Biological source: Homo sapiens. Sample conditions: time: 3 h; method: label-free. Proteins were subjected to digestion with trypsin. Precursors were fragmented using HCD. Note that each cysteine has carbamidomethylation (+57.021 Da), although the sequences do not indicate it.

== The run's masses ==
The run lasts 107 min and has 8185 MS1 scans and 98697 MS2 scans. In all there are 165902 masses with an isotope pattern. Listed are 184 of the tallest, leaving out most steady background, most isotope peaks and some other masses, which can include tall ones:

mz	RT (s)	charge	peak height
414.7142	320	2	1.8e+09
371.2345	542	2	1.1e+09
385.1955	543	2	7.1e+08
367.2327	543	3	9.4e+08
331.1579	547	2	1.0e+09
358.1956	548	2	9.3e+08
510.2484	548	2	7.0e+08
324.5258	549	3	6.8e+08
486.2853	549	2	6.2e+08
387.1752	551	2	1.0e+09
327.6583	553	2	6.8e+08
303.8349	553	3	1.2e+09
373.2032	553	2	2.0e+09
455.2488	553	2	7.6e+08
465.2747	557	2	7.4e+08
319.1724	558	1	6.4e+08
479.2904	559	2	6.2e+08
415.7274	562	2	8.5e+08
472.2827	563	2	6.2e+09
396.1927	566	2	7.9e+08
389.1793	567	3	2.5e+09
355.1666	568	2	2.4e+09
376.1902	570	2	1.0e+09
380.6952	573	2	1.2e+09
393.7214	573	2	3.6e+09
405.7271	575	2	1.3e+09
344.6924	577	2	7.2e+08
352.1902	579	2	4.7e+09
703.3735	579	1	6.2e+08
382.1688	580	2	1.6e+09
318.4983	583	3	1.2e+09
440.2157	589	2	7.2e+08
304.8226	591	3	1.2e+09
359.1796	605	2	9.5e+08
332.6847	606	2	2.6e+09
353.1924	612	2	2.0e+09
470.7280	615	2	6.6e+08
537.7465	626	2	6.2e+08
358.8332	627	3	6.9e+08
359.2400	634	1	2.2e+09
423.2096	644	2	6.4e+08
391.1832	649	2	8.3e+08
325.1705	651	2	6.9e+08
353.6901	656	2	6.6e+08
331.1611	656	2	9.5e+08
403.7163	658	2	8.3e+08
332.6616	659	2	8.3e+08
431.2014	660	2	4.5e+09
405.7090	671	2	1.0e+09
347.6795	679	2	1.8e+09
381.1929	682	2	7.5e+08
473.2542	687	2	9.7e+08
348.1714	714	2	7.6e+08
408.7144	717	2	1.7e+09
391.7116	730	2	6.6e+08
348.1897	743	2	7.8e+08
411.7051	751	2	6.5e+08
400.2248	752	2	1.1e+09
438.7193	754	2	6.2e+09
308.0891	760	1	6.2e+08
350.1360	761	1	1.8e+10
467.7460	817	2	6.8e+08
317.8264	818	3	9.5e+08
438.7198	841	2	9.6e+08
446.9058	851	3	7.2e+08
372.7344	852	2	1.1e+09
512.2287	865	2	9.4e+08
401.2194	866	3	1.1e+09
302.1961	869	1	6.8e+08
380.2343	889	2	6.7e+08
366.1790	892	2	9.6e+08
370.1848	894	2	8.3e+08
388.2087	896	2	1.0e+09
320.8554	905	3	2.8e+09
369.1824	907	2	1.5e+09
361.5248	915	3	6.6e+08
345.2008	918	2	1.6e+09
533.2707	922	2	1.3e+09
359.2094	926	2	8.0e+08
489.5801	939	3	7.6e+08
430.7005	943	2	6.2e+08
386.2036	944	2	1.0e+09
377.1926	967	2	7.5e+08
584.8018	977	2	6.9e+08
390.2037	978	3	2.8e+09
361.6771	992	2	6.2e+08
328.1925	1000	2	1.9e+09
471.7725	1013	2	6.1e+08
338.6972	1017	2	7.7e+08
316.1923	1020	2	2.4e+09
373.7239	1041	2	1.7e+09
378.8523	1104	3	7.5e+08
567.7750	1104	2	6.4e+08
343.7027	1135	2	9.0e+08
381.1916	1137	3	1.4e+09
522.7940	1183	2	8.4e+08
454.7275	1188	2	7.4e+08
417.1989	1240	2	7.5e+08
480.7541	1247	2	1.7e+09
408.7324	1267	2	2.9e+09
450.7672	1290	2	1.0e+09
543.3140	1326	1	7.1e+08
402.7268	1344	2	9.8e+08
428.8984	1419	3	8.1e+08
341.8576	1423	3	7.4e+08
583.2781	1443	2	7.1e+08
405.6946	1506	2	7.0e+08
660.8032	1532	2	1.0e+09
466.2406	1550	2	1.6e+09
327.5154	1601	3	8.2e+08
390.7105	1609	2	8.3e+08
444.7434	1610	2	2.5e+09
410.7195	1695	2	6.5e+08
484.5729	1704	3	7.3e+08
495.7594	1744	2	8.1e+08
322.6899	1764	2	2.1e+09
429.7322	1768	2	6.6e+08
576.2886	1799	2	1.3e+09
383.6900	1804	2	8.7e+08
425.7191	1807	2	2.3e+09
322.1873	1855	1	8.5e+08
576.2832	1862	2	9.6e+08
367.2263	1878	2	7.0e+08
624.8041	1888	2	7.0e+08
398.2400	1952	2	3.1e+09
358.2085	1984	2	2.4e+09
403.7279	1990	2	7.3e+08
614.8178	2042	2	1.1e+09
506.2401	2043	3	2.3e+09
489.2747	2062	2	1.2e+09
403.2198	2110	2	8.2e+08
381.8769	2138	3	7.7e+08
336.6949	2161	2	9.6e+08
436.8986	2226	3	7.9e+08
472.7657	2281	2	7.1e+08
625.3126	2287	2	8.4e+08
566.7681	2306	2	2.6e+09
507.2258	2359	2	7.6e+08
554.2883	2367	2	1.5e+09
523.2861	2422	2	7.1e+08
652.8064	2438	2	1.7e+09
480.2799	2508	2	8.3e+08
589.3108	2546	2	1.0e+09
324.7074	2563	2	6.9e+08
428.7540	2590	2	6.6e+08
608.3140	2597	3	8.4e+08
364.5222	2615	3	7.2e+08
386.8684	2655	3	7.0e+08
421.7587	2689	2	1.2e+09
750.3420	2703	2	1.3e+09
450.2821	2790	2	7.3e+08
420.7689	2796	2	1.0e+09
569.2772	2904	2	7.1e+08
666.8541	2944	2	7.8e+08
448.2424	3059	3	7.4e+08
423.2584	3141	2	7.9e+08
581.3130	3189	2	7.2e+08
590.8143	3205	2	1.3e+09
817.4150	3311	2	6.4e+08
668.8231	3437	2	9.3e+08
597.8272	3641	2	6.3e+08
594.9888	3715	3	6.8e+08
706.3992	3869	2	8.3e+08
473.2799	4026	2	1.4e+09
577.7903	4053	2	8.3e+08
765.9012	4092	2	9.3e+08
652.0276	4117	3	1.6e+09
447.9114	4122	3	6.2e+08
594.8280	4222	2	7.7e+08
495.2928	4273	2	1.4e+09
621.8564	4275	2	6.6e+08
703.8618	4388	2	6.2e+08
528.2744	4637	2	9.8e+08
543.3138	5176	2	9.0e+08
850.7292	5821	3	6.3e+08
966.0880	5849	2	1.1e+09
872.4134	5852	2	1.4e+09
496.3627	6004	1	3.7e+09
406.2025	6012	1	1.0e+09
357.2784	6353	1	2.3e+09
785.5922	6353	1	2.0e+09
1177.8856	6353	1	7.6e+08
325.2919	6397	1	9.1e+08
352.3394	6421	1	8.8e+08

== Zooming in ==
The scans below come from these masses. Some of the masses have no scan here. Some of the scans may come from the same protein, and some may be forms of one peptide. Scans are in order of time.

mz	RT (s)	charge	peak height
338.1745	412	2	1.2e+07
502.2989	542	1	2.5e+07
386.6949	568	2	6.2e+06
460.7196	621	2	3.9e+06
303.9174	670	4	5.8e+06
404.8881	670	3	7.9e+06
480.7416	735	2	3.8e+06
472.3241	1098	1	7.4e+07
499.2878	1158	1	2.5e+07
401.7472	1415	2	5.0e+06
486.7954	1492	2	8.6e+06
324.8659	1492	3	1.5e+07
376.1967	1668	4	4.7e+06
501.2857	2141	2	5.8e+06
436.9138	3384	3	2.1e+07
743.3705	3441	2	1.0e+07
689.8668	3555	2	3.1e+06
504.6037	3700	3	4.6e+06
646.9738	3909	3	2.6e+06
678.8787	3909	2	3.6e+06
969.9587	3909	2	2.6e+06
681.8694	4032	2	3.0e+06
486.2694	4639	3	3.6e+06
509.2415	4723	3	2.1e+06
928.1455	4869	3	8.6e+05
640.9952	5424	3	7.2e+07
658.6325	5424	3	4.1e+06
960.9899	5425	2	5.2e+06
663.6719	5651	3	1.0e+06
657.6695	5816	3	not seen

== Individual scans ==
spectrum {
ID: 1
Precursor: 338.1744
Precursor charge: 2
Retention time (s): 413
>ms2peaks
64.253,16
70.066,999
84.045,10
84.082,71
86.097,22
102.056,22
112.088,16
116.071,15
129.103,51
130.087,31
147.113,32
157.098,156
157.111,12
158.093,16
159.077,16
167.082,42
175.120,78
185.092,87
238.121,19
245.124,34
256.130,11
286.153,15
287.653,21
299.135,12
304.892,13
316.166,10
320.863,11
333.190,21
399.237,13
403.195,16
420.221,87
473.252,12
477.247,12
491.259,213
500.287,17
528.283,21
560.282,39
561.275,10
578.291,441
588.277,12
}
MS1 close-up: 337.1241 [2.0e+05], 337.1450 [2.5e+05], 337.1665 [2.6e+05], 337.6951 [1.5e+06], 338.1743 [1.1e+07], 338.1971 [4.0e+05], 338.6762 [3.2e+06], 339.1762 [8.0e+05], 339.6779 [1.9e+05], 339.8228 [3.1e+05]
Fragment ions:
175.120,y1
333.190,y3
420.221,y4
491.259,y5
578.291,y6
185.092,b2
256.130,b3
158.093,y1-NH3
245.124,y2-NH3
316.166,y3-NH3
403.195,y4-NH3
473.252,y5-H2O
560.282,y6-H2O
167.082,b2-H2O
238.121,b3-H2O
157.098,a2
159.077,internal SA
70.066,Imm-P
112.088,Imm-R-NH3
Shortlist:
* PSASASR - confident, 98%
From: Aspartate--tRNA ligase, cytoplasmic (DARS1, P14868) (or a close relative)

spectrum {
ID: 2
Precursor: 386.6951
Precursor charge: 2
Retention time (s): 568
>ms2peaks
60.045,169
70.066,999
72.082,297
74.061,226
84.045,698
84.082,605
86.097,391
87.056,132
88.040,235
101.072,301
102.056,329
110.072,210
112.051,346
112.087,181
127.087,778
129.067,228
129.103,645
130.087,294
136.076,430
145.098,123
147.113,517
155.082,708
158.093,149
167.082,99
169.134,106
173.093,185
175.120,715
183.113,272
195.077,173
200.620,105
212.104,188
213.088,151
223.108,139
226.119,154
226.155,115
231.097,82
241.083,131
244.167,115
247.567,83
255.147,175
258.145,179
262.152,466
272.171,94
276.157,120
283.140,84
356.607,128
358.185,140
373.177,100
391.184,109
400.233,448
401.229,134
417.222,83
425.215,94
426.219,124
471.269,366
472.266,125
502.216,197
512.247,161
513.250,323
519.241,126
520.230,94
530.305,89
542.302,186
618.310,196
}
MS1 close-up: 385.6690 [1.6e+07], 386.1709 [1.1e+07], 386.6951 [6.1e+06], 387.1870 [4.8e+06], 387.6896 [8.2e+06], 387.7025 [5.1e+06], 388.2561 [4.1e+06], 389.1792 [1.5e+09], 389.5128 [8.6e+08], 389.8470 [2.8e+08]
Fragment ions:
147.113,y1
391.184,y3
519.241,y4
618.310,y5
358.185,y6^2
155.082,b2
129.103,y1-H2O
130.087,y1-NH3
502.216,y4-NH3
127.087,a2
226.155,a3
70.066,Imm-P
72.082,Imm-V
84.045,Imm-E-H2O
84.082,Imm-K-NH3
88.040,Imm-D
101.072,Imm-Q
102.056,Imm-E
Shortlist:
* GPVQEDK - fairly confident, 95%
From: Raftlin (RFTN1, Q14699)

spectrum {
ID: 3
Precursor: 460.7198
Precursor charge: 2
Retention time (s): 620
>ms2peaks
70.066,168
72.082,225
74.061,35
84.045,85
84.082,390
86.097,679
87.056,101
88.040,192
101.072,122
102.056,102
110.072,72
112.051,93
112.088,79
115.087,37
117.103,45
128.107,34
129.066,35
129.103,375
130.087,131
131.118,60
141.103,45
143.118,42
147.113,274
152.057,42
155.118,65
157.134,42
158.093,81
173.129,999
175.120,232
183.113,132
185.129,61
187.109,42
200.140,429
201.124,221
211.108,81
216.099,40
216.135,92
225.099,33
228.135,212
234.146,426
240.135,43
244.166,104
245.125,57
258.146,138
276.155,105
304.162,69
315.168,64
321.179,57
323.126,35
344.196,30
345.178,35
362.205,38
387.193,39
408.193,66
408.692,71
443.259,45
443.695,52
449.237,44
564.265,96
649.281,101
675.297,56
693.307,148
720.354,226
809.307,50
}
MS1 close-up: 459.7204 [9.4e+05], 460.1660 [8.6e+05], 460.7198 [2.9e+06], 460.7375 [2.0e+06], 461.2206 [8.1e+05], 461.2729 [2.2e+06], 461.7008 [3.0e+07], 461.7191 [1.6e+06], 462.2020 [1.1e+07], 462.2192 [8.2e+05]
Fragment ions:
147.113,y1
234.146,y2
321.179,y3
449.237,y4
564.265,y5
693.307,y6
228.135,b2
129.103,y1-H2O
130.087,y1-NH3
216.135,y2-H2O
675.297,y6-H2O
211.108,b2-NH3
87.056,a1
200.140,a2
84.045,Imm-E-H2O
84.082,Imm-K-NH3
86.097,Imm-L/I
88.040,Imm-D
101.072,Imm-Q
102.056,Imm-E
Shortlist:
* NLEDQSSK - confident, 99%
From: Raftlin (RFTN1, Q14699)

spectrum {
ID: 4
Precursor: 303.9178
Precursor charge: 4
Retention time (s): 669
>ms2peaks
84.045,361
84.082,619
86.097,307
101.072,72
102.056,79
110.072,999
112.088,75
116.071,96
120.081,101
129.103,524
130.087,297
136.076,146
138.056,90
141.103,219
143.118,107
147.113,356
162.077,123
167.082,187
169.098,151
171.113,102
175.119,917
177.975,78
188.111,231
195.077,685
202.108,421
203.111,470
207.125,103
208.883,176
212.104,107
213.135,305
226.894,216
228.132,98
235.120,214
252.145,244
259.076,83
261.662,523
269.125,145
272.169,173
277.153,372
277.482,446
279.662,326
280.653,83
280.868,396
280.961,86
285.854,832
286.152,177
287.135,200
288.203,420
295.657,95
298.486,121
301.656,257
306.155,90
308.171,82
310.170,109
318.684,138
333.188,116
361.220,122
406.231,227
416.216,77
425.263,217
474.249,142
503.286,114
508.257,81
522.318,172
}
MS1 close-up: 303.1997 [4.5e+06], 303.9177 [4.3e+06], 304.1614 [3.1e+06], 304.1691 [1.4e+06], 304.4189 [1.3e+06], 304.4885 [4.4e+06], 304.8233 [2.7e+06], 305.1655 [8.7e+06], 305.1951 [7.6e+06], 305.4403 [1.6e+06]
Fragment ions:
147.113,y1
406.231,y4
503.286,y5
252.145,y5^2
169.098,b2
202.108,b4^2
474.249,b5
129.103,y1-H2O
130.087,y1-NH3
116.071,y2-NH3^2
141.103,a2
306.155,internal APH
308.171,internal HAV
84.082,Imm-K-NH3
110.072,Imm-H
Shortlist:
* PAPHAVHPTGTK - confident, 99%
From: Solute carrier family 66 member 2 (SLC66A2, Q8N2U9)

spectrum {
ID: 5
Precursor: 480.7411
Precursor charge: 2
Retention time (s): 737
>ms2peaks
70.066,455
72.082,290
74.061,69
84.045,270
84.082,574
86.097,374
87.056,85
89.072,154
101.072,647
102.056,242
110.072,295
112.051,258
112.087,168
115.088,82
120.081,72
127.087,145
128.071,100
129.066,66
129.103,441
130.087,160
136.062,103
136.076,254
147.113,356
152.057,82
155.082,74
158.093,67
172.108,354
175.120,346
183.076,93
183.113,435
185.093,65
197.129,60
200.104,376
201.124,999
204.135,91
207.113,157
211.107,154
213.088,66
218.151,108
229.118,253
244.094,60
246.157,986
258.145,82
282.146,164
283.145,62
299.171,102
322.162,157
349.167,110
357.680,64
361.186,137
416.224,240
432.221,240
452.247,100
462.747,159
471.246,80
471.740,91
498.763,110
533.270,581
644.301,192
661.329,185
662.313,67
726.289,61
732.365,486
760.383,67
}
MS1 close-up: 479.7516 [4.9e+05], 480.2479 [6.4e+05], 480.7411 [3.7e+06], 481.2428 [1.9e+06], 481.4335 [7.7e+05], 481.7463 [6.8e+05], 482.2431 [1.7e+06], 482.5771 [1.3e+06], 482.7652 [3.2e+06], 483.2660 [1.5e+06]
Fragment ions:
175.120,y1
246.157,y2
361.186,y3
432.221,y4
533.270,y5
661.329,y6
732.365,y7
416.224,y8^2
229.118,b2
158.093,y1-NH3
644.301,y6-NH3
322.162,y6-H2O^2
357.680,y7-H2O^2
211.107,b2-H2O
282.146,b3-H2O
102.056,a1
201.124,a2
471.740,parent-H2O^2
172.108,internal AQ-CO
200.104,internal AQ
299.171,internal VAQ
72.082,Imm-V
74.061,Imm-T
84.045,Imm-E-H2O
101.072,Imm-Q
112.087,Imm-R-NH3
Shortlist:
* EVAQTADAR - confident, 99%
From: 1-phosphatidylinositol 4,5-bisphosphate phosphodiesterase gamma-1 (PLCG1, P19174)

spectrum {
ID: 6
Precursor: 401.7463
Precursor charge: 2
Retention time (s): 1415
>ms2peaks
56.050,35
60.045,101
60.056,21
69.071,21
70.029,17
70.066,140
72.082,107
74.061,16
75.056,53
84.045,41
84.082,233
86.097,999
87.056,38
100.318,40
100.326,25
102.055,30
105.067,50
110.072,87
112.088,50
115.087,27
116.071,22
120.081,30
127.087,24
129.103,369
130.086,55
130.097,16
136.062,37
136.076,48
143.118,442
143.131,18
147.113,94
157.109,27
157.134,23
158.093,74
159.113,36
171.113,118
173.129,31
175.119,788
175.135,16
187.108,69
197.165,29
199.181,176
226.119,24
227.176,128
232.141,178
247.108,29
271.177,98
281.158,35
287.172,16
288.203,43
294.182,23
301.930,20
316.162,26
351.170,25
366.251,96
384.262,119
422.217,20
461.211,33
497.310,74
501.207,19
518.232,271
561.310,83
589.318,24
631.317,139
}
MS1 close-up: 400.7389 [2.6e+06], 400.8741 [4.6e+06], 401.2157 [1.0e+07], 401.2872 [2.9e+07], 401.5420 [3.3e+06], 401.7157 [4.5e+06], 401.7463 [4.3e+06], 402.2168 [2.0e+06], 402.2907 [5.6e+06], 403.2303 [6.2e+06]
Fragment ions:
147.113,y1
351.170,y3
561.310,y5
281.158,y5^2
129.103,y1-H2O
130.086,y1-NH3
287.172,y3-CH4SO
497.310,y5-CH4SO
70.066,Imm-P
84.082,Imm-K-NH3
86.097,Imm-L/I
Shortlist:
* KLPIGM[Oxidation]K - leaning, 80%
From: AP-3 complex subunit beta-1 (AP3B1, O00203), if the peptide is right

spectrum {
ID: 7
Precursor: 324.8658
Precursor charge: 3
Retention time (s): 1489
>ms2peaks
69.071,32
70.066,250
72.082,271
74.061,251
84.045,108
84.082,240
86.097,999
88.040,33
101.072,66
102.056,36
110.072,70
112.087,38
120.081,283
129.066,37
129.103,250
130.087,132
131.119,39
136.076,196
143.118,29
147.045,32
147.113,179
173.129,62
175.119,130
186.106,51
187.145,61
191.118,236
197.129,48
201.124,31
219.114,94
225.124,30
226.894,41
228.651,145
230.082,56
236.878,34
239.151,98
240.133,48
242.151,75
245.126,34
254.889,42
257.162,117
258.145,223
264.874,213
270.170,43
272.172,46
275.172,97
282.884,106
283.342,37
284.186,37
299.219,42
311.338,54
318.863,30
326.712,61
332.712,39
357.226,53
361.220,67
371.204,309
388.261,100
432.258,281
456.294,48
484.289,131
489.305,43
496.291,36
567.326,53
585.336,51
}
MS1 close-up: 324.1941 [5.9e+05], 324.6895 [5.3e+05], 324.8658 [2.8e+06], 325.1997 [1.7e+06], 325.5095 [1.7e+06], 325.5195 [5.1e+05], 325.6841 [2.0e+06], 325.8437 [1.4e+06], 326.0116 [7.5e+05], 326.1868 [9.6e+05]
Fragment ions:
147.113,y1
74.061,y1^2
275.172,y2
489.305,y4
371.204,b3
186.106,b3^2
484.289,b4
585.336,b5
129.103,y1-H2O
130.087,y1-NH3
257.162,y2-H2O
258.145,y2-NH3
239.151,b2-NH3
567.326,b5-H2O
456.294,a4
318.863,parent-H2O^3
242.151,internal IQ
72.082,Imm-V
84.045,Imm-Q-NH3
84.082,Imm-K-NH3
86.097,Imm-L/I
88.040,Imm-D
101.072,Imm-Q
112.087,Imm-R-NH3
Shortlist:
* VRDLTIQK - confident, 99%
From: Aspartate--tRNA ligase, cytoplasmic (DARS1, P14868)

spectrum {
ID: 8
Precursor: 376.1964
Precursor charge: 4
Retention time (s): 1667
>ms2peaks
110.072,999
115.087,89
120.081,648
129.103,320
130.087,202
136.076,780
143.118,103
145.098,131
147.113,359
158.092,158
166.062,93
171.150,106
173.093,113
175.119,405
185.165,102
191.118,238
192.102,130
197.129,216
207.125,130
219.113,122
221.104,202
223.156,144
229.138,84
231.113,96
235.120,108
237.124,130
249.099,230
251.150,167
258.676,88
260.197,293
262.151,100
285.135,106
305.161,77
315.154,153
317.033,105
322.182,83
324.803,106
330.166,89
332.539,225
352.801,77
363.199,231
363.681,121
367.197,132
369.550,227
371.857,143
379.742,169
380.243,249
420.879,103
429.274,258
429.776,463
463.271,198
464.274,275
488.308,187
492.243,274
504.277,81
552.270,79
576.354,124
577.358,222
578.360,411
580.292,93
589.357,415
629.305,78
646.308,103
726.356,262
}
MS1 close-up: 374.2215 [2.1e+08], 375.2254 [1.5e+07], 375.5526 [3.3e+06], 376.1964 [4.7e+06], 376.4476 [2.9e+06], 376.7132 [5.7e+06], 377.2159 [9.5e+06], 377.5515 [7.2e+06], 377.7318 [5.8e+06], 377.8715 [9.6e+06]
Fragment ions:
175.119,y1
262.151,y2
363.199,y3
492.243,y4
629.305,y5
315.154,y5^2
726.356,y6
363.681,y6^2
371.857,y9^3
420.879,y10^3
158.092,y1-NH3
646.308,b5-NH3
110.072,Imm-H
120.081,Imm-F
Shortlist:
* QLFHHLPHETSR - confident, 99%
From: E3 SUMO-protein ligase RanBP2 (RANBP2, P49792)

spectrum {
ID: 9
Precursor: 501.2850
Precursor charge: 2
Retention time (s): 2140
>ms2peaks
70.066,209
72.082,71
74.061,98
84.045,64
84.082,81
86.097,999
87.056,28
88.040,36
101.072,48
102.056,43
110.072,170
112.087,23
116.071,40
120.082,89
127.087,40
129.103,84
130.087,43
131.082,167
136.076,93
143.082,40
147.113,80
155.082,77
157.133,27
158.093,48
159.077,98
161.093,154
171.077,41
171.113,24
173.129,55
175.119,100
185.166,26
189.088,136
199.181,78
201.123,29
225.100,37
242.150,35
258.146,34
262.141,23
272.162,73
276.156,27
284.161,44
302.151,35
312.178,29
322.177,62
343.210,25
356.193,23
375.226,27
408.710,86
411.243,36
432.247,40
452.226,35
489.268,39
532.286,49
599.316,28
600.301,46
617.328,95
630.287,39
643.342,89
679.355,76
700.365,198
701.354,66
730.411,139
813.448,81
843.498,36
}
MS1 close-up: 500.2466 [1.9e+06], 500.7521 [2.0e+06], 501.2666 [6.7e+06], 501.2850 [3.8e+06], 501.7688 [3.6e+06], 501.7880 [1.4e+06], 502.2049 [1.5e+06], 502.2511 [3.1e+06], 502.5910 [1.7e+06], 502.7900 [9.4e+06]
Fragment ions:
147.113,y1
276.156,y2
375.226,y3
489.268,y4
617.328,y5
730.411,y6
843.498,y7
159.077,b2
272.162,b3
129.103,y1-H2O
130.087,y1-NH3
258.146,y2-H2O
599.316,y5-H2O
600.301,y5-NH3
131.082,a2
356.193,internal IQN
72.082,Imm-V
84.045,Imm-E-H2O
84.082,Imm-K-NH3
86.097,Imm-L/I
87.056,Imm-N
101.072,Imm-Q
102.056,Imm-E
Shortlist:
* SAIIQNVEK - confident, 99%
From: 1-phosphatidylinositol 4,5-bisphosphate phosphodiesterase gamma-1 (PLCG1, P19174)

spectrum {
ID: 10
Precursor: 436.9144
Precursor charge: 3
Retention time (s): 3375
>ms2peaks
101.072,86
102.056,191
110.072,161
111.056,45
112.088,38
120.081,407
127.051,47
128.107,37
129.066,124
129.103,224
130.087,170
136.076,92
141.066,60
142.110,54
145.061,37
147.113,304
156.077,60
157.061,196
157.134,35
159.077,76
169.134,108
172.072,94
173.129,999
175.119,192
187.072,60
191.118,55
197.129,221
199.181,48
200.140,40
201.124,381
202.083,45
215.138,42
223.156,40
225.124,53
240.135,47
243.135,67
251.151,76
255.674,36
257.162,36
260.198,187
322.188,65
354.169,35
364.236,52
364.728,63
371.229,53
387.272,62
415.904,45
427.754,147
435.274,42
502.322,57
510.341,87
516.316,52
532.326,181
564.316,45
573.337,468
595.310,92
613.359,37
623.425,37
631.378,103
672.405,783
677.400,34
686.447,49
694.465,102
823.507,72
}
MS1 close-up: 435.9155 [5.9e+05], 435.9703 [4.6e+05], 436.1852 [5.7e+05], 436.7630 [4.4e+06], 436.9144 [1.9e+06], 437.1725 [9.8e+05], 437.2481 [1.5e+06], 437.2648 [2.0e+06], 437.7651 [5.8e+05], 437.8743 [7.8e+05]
Fragment ions: no assignments
Shortlist: no reliable match

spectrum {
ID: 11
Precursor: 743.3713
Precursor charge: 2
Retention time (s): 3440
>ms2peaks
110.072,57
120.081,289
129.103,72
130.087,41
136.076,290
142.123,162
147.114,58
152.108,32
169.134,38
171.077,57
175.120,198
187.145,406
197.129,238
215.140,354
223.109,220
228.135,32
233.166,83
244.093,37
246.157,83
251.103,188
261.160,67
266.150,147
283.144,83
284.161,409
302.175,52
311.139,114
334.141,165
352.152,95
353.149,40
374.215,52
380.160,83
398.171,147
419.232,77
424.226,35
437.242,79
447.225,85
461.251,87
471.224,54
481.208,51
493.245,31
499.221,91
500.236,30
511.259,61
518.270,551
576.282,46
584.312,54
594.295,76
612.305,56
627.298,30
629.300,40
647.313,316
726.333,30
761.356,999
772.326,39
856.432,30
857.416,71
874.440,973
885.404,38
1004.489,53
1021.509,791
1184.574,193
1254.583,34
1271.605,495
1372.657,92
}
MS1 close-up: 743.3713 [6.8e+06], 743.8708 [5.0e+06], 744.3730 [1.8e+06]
Fragment ions:
175.120,y1
246.157,y2
374.215,y3
461.251,y4
518.270,y5
647.313,y6
761.356,y7
874.440,y8
1021.509,y9
511.259,y9^2
1184.574,y10
1271.605,y11
1372.657,y12
215.140,b2
302.175,b3
612.305,b5
629.300,y6-H2O
856.432,y8-H2O
857.416,y8-NH3
1004.489,y9-NH3
1254.583,y11-NH3
627.298,y11-H2O^2
197.129,b2-H2O
284.161,b3-H2O
447.225,b4-H2O
594.295,b5-H2O
187.145,a2
584.312,a5
223.109,internal SY-CO
228.135,internal LN
233.166,internal FL-CO
244.093,internal NE
251.103,internal SY
261.160,internal FL
283.144,internal YF-CO
311.139,internal YF
334.141,internal TSY-H2O
352.152,internal TSY
380.160,internal SYF-H2O
398.171,internal SYF
424.226,internal YFL
499.221,internal TSYF
120.081,Imm-F
136.076,Imm-Y
Shortlist:
* ITSYFLNEGSQAR - confident, 99%
From: Ribonuclease H2 subunit A (RNASEH2A, O75792)

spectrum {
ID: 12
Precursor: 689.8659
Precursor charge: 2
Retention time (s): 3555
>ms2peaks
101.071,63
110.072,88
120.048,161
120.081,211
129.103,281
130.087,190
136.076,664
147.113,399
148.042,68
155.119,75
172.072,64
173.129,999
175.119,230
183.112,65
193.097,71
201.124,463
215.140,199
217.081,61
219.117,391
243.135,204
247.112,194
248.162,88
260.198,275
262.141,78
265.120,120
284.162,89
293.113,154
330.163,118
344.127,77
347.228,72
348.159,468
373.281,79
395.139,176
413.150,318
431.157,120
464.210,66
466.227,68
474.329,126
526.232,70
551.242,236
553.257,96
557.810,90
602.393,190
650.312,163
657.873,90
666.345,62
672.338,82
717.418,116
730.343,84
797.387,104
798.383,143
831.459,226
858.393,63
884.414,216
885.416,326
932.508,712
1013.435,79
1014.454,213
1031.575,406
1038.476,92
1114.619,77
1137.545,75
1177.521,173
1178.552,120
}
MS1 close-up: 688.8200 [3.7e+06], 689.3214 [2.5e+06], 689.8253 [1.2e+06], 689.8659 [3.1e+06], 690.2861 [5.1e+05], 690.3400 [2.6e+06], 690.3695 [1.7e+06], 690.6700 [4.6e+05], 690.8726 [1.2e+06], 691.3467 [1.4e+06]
Fragment ions:
147.113,y1
260.198,y2
373.281,y3
474.329,y4
602.393,y6
717.418,y7
831.459,y8
932.508,y9
1031.575,y10
201.124,b2
348.159,b3
129.103,y1-H2O
130.087,y1-NH3
1114.619,y11-CH4SO
183.112,b2-H2O
284.162,b3-CH4SO
173.129,a2
657.873,parent-CH4SO^2
Shortlist:
* SLM[Oxidation]VTNDGATILK - confident, 99%
From: T-complex protein 1 subunit beta (CCT2, P78371)

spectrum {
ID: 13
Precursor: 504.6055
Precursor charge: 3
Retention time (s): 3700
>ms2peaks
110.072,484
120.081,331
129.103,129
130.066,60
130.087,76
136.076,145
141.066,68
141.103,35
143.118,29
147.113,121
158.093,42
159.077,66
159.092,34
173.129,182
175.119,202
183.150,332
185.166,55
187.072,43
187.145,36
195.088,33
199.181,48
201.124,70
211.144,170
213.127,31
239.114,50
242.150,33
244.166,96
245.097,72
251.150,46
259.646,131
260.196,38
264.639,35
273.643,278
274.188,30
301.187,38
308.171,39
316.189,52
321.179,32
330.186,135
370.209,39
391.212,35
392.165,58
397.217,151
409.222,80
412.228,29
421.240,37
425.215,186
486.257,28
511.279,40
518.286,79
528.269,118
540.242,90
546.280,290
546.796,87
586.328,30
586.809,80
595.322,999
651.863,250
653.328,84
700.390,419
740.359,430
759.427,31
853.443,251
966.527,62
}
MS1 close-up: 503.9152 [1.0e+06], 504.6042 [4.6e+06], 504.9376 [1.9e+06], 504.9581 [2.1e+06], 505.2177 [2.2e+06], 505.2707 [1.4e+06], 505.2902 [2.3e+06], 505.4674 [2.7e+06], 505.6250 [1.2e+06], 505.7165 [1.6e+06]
Fragment ions:
175.119,y1
425.215,y3
540.242,y4
653.328,y5
740.359,y6
853.443,y7
966.527,y8
239.114,b2
409.222,b4
546.280,b5
273.643,b5^2
330.186,b6^2
158.093,y1-NH3
391.212,b4-H2O
528.269,b5-H2O
264.639,b5-H2O^2
321.179,b6-H2O^2
421.240,b8-H2O^2
518.286,a5
308.171,internal LGH
110.072,Imm-H
136.076,Imm-Y
Shortlist:
* HTLGHLLSLDSYR - confident, 99%
From: Procollagen-lysine,2-oxoglutarate 5-dioxygenase 1 (PLOD1, Q02809)

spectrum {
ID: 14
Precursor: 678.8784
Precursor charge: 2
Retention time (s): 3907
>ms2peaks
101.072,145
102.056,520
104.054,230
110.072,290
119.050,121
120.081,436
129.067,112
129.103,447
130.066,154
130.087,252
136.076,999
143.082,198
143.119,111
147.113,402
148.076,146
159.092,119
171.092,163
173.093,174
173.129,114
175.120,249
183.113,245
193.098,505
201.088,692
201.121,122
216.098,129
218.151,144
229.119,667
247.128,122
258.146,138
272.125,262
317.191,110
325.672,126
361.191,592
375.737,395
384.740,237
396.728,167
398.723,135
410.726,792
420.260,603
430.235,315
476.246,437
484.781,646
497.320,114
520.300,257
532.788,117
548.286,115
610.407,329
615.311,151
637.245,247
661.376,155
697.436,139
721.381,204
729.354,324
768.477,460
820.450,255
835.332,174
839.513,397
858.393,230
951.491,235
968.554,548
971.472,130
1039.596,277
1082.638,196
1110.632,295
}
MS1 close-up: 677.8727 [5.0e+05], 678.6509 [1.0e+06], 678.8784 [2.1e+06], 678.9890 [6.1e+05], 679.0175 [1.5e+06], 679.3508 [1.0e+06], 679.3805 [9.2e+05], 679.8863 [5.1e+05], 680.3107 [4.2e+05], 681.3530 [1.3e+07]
Fragment ions:
247.128,y2
497.320,b4
610.407,b5
697.436,b6
768.477,b7
384.740,b7^2
839.513,b8
420.260,b8^2
968.554,b9
484.781,b9^2
1039.596,b10
520.300,b10^2
1110.632,b11
229.119,y2-H2O
729.354,y8-H2O
375.737,b7-H2O^2
1082.638,a11
272.125,internal AAE
101.072,Imm-Q
102.056,Imm-E
Shortlist:
* RQVLLSAAEAAEV - confident, 99%
From: T-complex protein 1 subunit beta (CCT2, P78371)

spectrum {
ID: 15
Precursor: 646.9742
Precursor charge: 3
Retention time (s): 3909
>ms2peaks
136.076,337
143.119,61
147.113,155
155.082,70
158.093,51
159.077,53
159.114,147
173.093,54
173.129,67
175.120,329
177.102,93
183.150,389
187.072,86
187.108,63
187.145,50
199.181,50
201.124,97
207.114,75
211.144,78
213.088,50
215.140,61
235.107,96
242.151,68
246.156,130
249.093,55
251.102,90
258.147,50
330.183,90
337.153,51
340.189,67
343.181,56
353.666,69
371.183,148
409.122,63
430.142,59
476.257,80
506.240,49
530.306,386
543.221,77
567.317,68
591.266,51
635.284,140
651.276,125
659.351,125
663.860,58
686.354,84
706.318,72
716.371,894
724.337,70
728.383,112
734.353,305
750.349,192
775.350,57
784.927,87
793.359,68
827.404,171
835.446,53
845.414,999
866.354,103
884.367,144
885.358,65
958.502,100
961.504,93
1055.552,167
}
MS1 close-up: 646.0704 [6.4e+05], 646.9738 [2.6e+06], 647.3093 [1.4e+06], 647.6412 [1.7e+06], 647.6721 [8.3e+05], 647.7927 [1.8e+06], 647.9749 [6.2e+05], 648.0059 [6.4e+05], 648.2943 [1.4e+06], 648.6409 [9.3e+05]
Fragment ions:
175.120,y1
246.156,y2
530.306,y5
659.351,y6
330.183,y6^2
716.371,y7
845.414,y8
958.502,y9
1055.552,y10
235.107,b2
476.257,b4
724.337,b6
884.367,b7
158.093,y1-NH3
827.404,y8-H2O
706.318,b6-H2O
866.354,b7-H2O
207.114,a2
159.077,internal EG-CO
173.129,internal SI-CO
183.150,internal PI-CO
187.072,internal EG
201.124,internal SI
211.144,internal PI
242.151,internal IQ
249.093,internal TM[Oxidation]
340.189,internal PIE
409.122,internal TM[Oxidation]C
Shortlist:
* FSIQTM[Oxidation]CPIEGEGNIAR - confident, 99%
From: Aminoacyl tRNA synthase complex-interacting multifunctional protein 2 (AIMP2, Q13155)

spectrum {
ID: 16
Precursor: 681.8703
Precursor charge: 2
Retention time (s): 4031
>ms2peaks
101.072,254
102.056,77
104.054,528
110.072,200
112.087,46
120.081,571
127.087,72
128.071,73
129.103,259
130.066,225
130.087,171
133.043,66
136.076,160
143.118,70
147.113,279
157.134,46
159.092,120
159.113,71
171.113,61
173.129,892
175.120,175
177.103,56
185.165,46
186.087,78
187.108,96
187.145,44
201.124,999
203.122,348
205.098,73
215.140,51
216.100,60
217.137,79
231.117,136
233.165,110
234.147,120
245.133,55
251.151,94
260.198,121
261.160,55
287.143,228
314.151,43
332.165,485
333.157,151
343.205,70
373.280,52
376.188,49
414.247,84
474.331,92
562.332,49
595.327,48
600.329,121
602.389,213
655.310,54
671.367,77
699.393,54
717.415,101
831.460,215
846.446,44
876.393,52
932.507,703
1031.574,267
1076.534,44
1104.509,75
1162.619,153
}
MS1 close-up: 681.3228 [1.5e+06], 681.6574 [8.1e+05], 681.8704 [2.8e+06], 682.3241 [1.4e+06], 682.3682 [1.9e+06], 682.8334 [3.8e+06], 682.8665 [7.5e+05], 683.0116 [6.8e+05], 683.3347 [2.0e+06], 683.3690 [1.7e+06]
Against scan 12, the neutral mass is about 15.99 Da lighter. The peaks in common include scan 12's y2, y3, y4, y6, y7, y8, y9 and y10. Shifted by that mass: that scan's b3 to 332.165.
Fragment ions:
147.113,y1
260.198,y2
373.280,y3
474.331,y4
602.389,y6
717.415,y7
831.460,y8
932.507,y9
1031.574,y10
1162.619,y11
201.124,b2
332.165,b3
129.103,y1-H2O
130.087,y1-NH3
314.151,b3-H2O
173.129,a2
187.145,internal TI-CO
203.122,internal MV-CO
215.140,internal TI
216.100,internal TN
217.137,internal LM-CO
231.117,internal MV
245.133,internal LM
104.054,Imm-M
Shortlist:
* SLMVTNDGATILK - confident, 99%
From: T-complex protein 1 subunit beta (CCT2, P78371)

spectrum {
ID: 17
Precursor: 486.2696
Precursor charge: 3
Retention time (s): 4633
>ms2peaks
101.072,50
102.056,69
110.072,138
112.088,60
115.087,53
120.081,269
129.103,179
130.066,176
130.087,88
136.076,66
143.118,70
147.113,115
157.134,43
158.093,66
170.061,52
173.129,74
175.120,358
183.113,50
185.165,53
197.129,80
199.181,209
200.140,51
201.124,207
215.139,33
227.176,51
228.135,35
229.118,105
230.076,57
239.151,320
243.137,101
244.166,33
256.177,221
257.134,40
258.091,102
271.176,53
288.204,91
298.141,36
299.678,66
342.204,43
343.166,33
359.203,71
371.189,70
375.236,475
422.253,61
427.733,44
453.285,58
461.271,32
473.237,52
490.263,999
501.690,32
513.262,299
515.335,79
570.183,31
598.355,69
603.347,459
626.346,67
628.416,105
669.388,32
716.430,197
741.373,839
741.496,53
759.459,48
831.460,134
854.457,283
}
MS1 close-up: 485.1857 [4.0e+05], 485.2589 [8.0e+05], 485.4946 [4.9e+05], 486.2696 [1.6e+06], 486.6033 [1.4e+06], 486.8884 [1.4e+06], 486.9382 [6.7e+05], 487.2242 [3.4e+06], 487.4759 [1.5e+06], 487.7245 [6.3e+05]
Fragment ions:
175.120,y1
288.204,y2
375.236,y3
490.263,y4
603.347,y5
716.430,y6
831.460,y7
256.177,b2
513.262,b4
257.134,b4^2
626.346,b5
741.373,b6
371.189,b6^2
854.457,b7
427.733,b7^2
158.093,y1-NH3
271.176,y2-NH3
473.237,y4-NH3
239.151,b2-NH3
598.355,a5
173.129,internal SL-CO
183.113,internal SL-H2O
199.181,internal LI-CO
201.124,internal SL
227.176,internal LI
229.118,internal ID
258.091,internal PC
342.204,internal IDL
112.088,Imm-R-NH3
Shortlist:
* VRPCIDLIDSLR - confident, 99%
From: Interferon-induced GTP-binding protein Mx2 (MX2, P20592) (or a close relative)

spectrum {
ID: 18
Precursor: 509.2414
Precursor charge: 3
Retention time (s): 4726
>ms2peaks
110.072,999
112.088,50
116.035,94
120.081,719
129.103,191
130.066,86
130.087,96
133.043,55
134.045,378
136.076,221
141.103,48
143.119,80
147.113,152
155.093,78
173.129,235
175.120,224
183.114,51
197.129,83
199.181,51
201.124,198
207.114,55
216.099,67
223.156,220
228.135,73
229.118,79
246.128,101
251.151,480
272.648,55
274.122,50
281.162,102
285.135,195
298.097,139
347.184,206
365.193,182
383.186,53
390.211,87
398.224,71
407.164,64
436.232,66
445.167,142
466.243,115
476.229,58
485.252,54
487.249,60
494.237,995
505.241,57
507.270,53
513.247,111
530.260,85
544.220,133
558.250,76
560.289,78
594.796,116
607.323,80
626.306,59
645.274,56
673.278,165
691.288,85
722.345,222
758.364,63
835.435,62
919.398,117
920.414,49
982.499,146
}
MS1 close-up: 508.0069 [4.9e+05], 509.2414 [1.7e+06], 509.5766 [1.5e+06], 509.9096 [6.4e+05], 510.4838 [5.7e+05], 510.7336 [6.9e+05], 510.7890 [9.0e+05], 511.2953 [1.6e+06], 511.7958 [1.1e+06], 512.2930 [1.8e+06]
Fragment ions:
134.045,y1
407.164,y3
544.220,y4
691.288,y5
919.398,y7
251.151,b2
365.193,b3
494.237,b4
607.323,b5
722.345,b6
835.435,b7
982.499,b8
560.289,b9^2
116.035,y1-H2O
229.118,y2-H2O
673.278,y5-H2O
347.184,b3-H2O
476.229,b4-H2O
223.156,a2
466.243,a4
228.135,internal LN
246.128,internal CI-CO
274.122,internal CI
285.135,internal FH
298.097,internal HC
445.167,internal FHC
513.247,internal DLFH
558.250,internal LFHC
110.072,Imm-H
120.081,Imm-F
133.043,Imm-C(cam)
Shortlist:
* HLNEIDLFHCID - confident, 99%
From: Prostaglandin E synthase 3 (PTGES3, Q15185)

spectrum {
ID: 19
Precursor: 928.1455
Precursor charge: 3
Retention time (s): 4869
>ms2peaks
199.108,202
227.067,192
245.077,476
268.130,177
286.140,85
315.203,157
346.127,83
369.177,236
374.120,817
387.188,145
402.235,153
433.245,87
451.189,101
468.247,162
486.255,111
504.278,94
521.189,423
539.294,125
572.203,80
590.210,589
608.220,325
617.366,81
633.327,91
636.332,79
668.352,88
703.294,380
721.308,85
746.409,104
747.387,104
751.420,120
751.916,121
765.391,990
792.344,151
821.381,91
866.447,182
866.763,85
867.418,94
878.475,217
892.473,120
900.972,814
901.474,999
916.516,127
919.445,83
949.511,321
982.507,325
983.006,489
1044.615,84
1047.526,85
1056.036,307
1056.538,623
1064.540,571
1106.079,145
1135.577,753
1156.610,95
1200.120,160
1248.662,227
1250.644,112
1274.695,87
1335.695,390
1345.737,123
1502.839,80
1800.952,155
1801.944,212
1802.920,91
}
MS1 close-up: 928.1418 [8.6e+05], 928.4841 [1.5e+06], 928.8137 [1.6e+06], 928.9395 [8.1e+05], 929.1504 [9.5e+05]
Fragment ions:
433.245,y4
504.278,y5
617.366,y6
746.409,y7
916.516,y9
1044.615,y10
1274.695,y12
1345.737,y13
751.420,y15^2
1800.952,y18
900.972,y18^2
1056.036,y20^2
982.507,b9
1156.610,y11-NH3
892.473,y18-NH3^2
1047.526,y20-NH3^2
751.916,y15^2 M+1
901.474,y18^2 M+1
1056.538,y20^2 M+1
1801.944,y18 M+1
Shortlist:
* SVPTSTVFYPSDGVATEKAVELAANTK - fairly confident, 90%
From: Transketolase (TKT, P29401)

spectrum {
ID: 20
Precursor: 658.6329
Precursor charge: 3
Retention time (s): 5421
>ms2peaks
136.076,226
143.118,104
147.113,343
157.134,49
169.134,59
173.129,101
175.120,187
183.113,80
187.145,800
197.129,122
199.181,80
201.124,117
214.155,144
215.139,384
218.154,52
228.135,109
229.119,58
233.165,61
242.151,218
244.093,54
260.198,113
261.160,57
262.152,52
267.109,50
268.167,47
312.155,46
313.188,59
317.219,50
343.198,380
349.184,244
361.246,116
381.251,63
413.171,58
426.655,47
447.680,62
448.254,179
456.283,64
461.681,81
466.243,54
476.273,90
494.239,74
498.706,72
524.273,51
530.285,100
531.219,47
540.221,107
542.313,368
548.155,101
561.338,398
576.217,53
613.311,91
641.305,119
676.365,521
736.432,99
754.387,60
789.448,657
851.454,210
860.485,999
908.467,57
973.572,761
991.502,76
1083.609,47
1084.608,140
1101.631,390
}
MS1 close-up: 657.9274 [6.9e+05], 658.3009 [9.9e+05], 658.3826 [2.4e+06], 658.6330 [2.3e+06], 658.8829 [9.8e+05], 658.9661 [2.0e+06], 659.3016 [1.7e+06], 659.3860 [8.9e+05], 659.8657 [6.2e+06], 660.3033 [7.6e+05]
Fragment ions: no assignments
Shortlist: unidentified

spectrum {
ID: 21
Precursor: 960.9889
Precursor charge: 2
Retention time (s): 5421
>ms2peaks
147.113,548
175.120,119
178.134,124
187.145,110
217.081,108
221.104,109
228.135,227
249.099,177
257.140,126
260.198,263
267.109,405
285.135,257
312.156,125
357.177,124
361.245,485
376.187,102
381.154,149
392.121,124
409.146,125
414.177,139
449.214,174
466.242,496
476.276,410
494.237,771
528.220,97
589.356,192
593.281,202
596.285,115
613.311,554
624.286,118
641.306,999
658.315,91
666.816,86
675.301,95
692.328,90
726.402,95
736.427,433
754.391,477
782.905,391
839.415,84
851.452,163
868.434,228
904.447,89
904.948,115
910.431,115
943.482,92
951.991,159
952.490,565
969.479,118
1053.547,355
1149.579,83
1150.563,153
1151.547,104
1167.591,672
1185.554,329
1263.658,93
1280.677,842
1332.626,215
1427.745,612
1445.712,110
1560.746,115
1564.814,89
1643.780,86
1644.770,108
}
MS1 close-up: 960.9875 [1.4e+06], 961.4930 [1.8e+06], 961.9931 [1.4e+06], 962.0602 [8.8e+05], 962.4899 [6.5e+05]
Fragment ions:
147.113,y1
260.198,y2
361.245,y3
476.276,y4
589.356,y5
736.427,y6
851.452,y7
1053.547,y9
1167.591,y10
1280.677,y11
1427.745,y12
1564.814,y13
782.905,y13^2
904.447,y15^2
228.135,b2
357.177,b3
494.237,b4
641.306,b5
754.391,b6
868.434,b7
969.479,b8
1185.554,b10
593.281,b10^2
1332.626,b11
666.816,b11^2
1445.712,b12
1560.746,b13
1149.579,y10-H2O
1150.563,y10-NH3
1263.658,y11-NH3
1643.780,b14-H2O
1644.770,b14-NH3
466.242,a4
613.311,a5
951.991,parent-H2O^2
217.081,internal TD
249.099,internal EH-H2O
257.140,internal HF-CO
267.109,internal EH
285.135,internal HF
376.187,internal DFL
381.154,internal NEH
414.177,internal EHF
528.220,internal NEHF
904.948,y15^2 M+1
Shortlist:
* LNEHFLNTTDFLDTIK - confident, 99%
From: Isocitrate dehydrogenase [NADP], mitochondrial (IDH2, P48735)

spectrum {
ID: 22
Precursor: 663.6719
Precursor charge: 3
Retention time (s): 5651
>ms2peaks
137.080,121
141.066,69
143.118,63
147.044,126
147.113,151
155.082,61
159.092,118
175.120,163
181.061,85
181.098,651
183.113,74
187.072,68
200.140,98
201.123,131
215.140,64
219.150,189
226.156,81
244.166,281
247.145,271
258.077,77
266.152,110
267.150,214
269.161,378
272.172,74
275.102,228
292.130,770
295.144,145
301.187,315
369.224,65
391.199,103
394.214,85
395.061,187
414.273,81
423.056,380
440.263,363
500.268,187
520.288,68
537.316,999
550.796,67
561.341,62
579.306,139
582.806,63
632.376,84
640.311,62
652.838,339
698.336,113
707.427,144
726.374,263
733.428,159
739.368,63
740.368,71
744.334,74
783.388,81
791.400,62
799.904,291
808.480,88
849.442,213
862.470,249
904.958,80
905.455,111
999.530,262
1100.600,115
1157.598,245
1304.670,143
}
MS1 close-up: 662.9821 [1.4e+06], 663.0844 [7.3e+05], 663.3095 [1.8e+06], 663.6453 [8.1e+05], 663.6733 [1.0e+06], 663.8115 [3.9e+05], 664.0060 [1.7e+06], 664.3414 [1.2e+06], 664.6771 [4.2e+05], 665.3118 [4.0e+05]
Fragment ions:
147.113,y1
244.166,y2
301.187,y3
414.273,y4
561.341,y5
632.376,y6
733.428,y7
862.470,y8
999.530,y9
500.268,y9^2
550.796,y10^2
1157.598,y11
579.306,y11^2
1304.670,y12
652.838,y12^2
726.374,y13^2
799.904,y14^2
849.442,y15^2
292.130,b2
391.199,b3
226.156,y2-H2O
791.400,y14-NH3^2
904.958,y16-NH3^2
275.102,b2-NH3
155.082,internal GP
219.150,internal VF-CO
247.145,internal VF
267.150,internal FF-CO
295.144,internal FF
394.214,internal VFF
905.455,y16-NH3^2 M+1
Shortlist:
* YQVFFFGTHETAFLGPK - confident, 99%
From: Hepatoma-derived growth factor (HDGF, P51858)

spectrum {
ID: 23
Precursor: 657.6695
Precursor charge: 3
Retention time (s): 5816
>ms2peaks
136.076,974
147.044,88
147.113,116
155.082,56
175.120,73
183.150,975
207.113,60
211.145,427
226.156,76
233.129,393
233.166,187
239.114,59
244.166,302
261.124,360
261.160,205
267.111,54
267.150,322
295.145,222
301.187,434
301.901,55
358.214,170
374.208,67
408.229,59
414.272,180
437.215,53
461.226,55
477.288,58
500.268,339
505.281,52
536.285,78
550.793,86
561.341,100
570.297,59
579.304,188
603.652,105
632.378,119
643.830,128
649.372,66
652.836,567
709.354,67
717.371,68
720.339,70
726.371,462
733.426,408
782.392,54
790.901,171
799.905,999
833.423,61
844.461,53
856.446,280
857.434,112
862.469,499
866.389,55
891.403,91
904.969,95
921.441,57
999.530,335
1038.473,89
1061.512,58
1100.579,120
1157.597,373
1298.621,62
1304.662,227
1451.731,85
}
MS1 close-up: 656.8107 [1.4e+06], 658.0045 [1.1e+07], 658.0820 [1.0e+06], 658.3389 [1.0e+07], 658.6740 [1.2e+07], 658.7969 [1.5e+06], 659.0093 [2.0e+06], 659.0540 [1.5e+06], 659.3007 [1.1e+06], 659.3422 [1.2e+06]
Fragment ions: no assignments
Shortlist: none found

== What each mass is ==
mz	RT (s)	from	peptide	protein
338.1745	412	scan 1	PSASASR	DARS1 (or a close relative)
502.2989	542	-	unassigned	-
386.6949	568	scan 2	GPVQEDK	RFTN1
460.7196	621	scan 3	NLEDQSSK	RFTN1
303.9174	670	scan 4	PAPHAVHPTGTK	SLC66A2
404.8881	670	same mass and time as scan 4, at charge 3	PAPHAVHPTGTK	SLC66A2
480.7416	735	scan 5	EVAQTADAR	PLCG1
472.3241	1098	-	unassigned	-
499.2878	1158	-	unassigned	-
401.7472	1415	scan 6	KLPIGM[Oxidation]K (uncertain)	AP3B1, if the peptide is right
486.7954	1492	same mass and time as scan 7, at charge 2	VRDLTIQK	DARS1
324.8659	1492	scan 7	VRDLTIQK	DARS1
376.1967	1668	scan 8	QLFHHLPHETSR	RANBP2
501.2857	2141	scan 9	SAIIQNVEK	PLCG1
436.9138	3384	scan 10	unassigned	-
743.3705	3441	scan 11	ITSYFLNEGSQAR	RNASEH2A
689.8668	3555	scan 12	SLM[Oxidation]VTNDGATILK	CCT2
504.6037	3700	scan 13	HTLGHLLSLDSYR	PLOD1
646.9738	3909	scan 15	FSIQTM[Oxidation]CPIEGEGNIAR	AIMP2
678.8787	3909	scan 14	RQVLLSAAEAAEV	CCT2
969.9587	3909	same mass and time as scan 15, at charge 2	FSIQTM[Oxidation]CPIEGEGNIAR	AIMP2
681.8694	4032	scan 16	SLMVTNDGATILK	CCT2
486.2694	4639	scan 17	VRPCIDLIDSLR	MX2 (or a close relative)
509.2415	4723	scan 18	HLNEIDLFHCID	PTGES3
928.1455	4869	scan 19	SVPTSTVFYPSDGVATEKAVELAANTK	TKT
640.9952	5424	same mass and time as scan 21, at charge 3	LNEHFLNTTDFLDTIK	IDH2
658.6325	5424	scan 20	unassigned	-
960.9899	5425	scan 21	LNEHFLNTTDFLDTIK	IDH2
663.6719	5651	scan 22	YQVFFFGTHETAFLGPK	HDGF
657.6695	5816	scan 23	unassigned	-

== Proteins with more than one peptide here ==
- Scans 1 and 7: 2 peptides of Aspartate--tRNA ligase, cytoplasmic (DARS1, P14868). These scans cover residues 2-8 and 48-55 of its 501 residues. 1 of the peptides could also come from a close relative.
- Scans 2 and 3: 2 peptides of Raftlin (RFTN1, Q14699). These scans cover residues 480-487 and 510-516 of its 578 residues.
- Scans 5 and 9: 2 peptides of 1-phosphatidylinositol 4,5-bisphosphate phosphodiesterase gamma-1 (PLCG1, P19174). These scans cover residues 815-823 and 928-936 of its 1290 residues.
- Scans 12, 14 and 16: 2 peptides of T-complex protein 1 subunit beta (CCT2, P78371). These scans cover residues 60-72 and 501-513 of its 535 residues.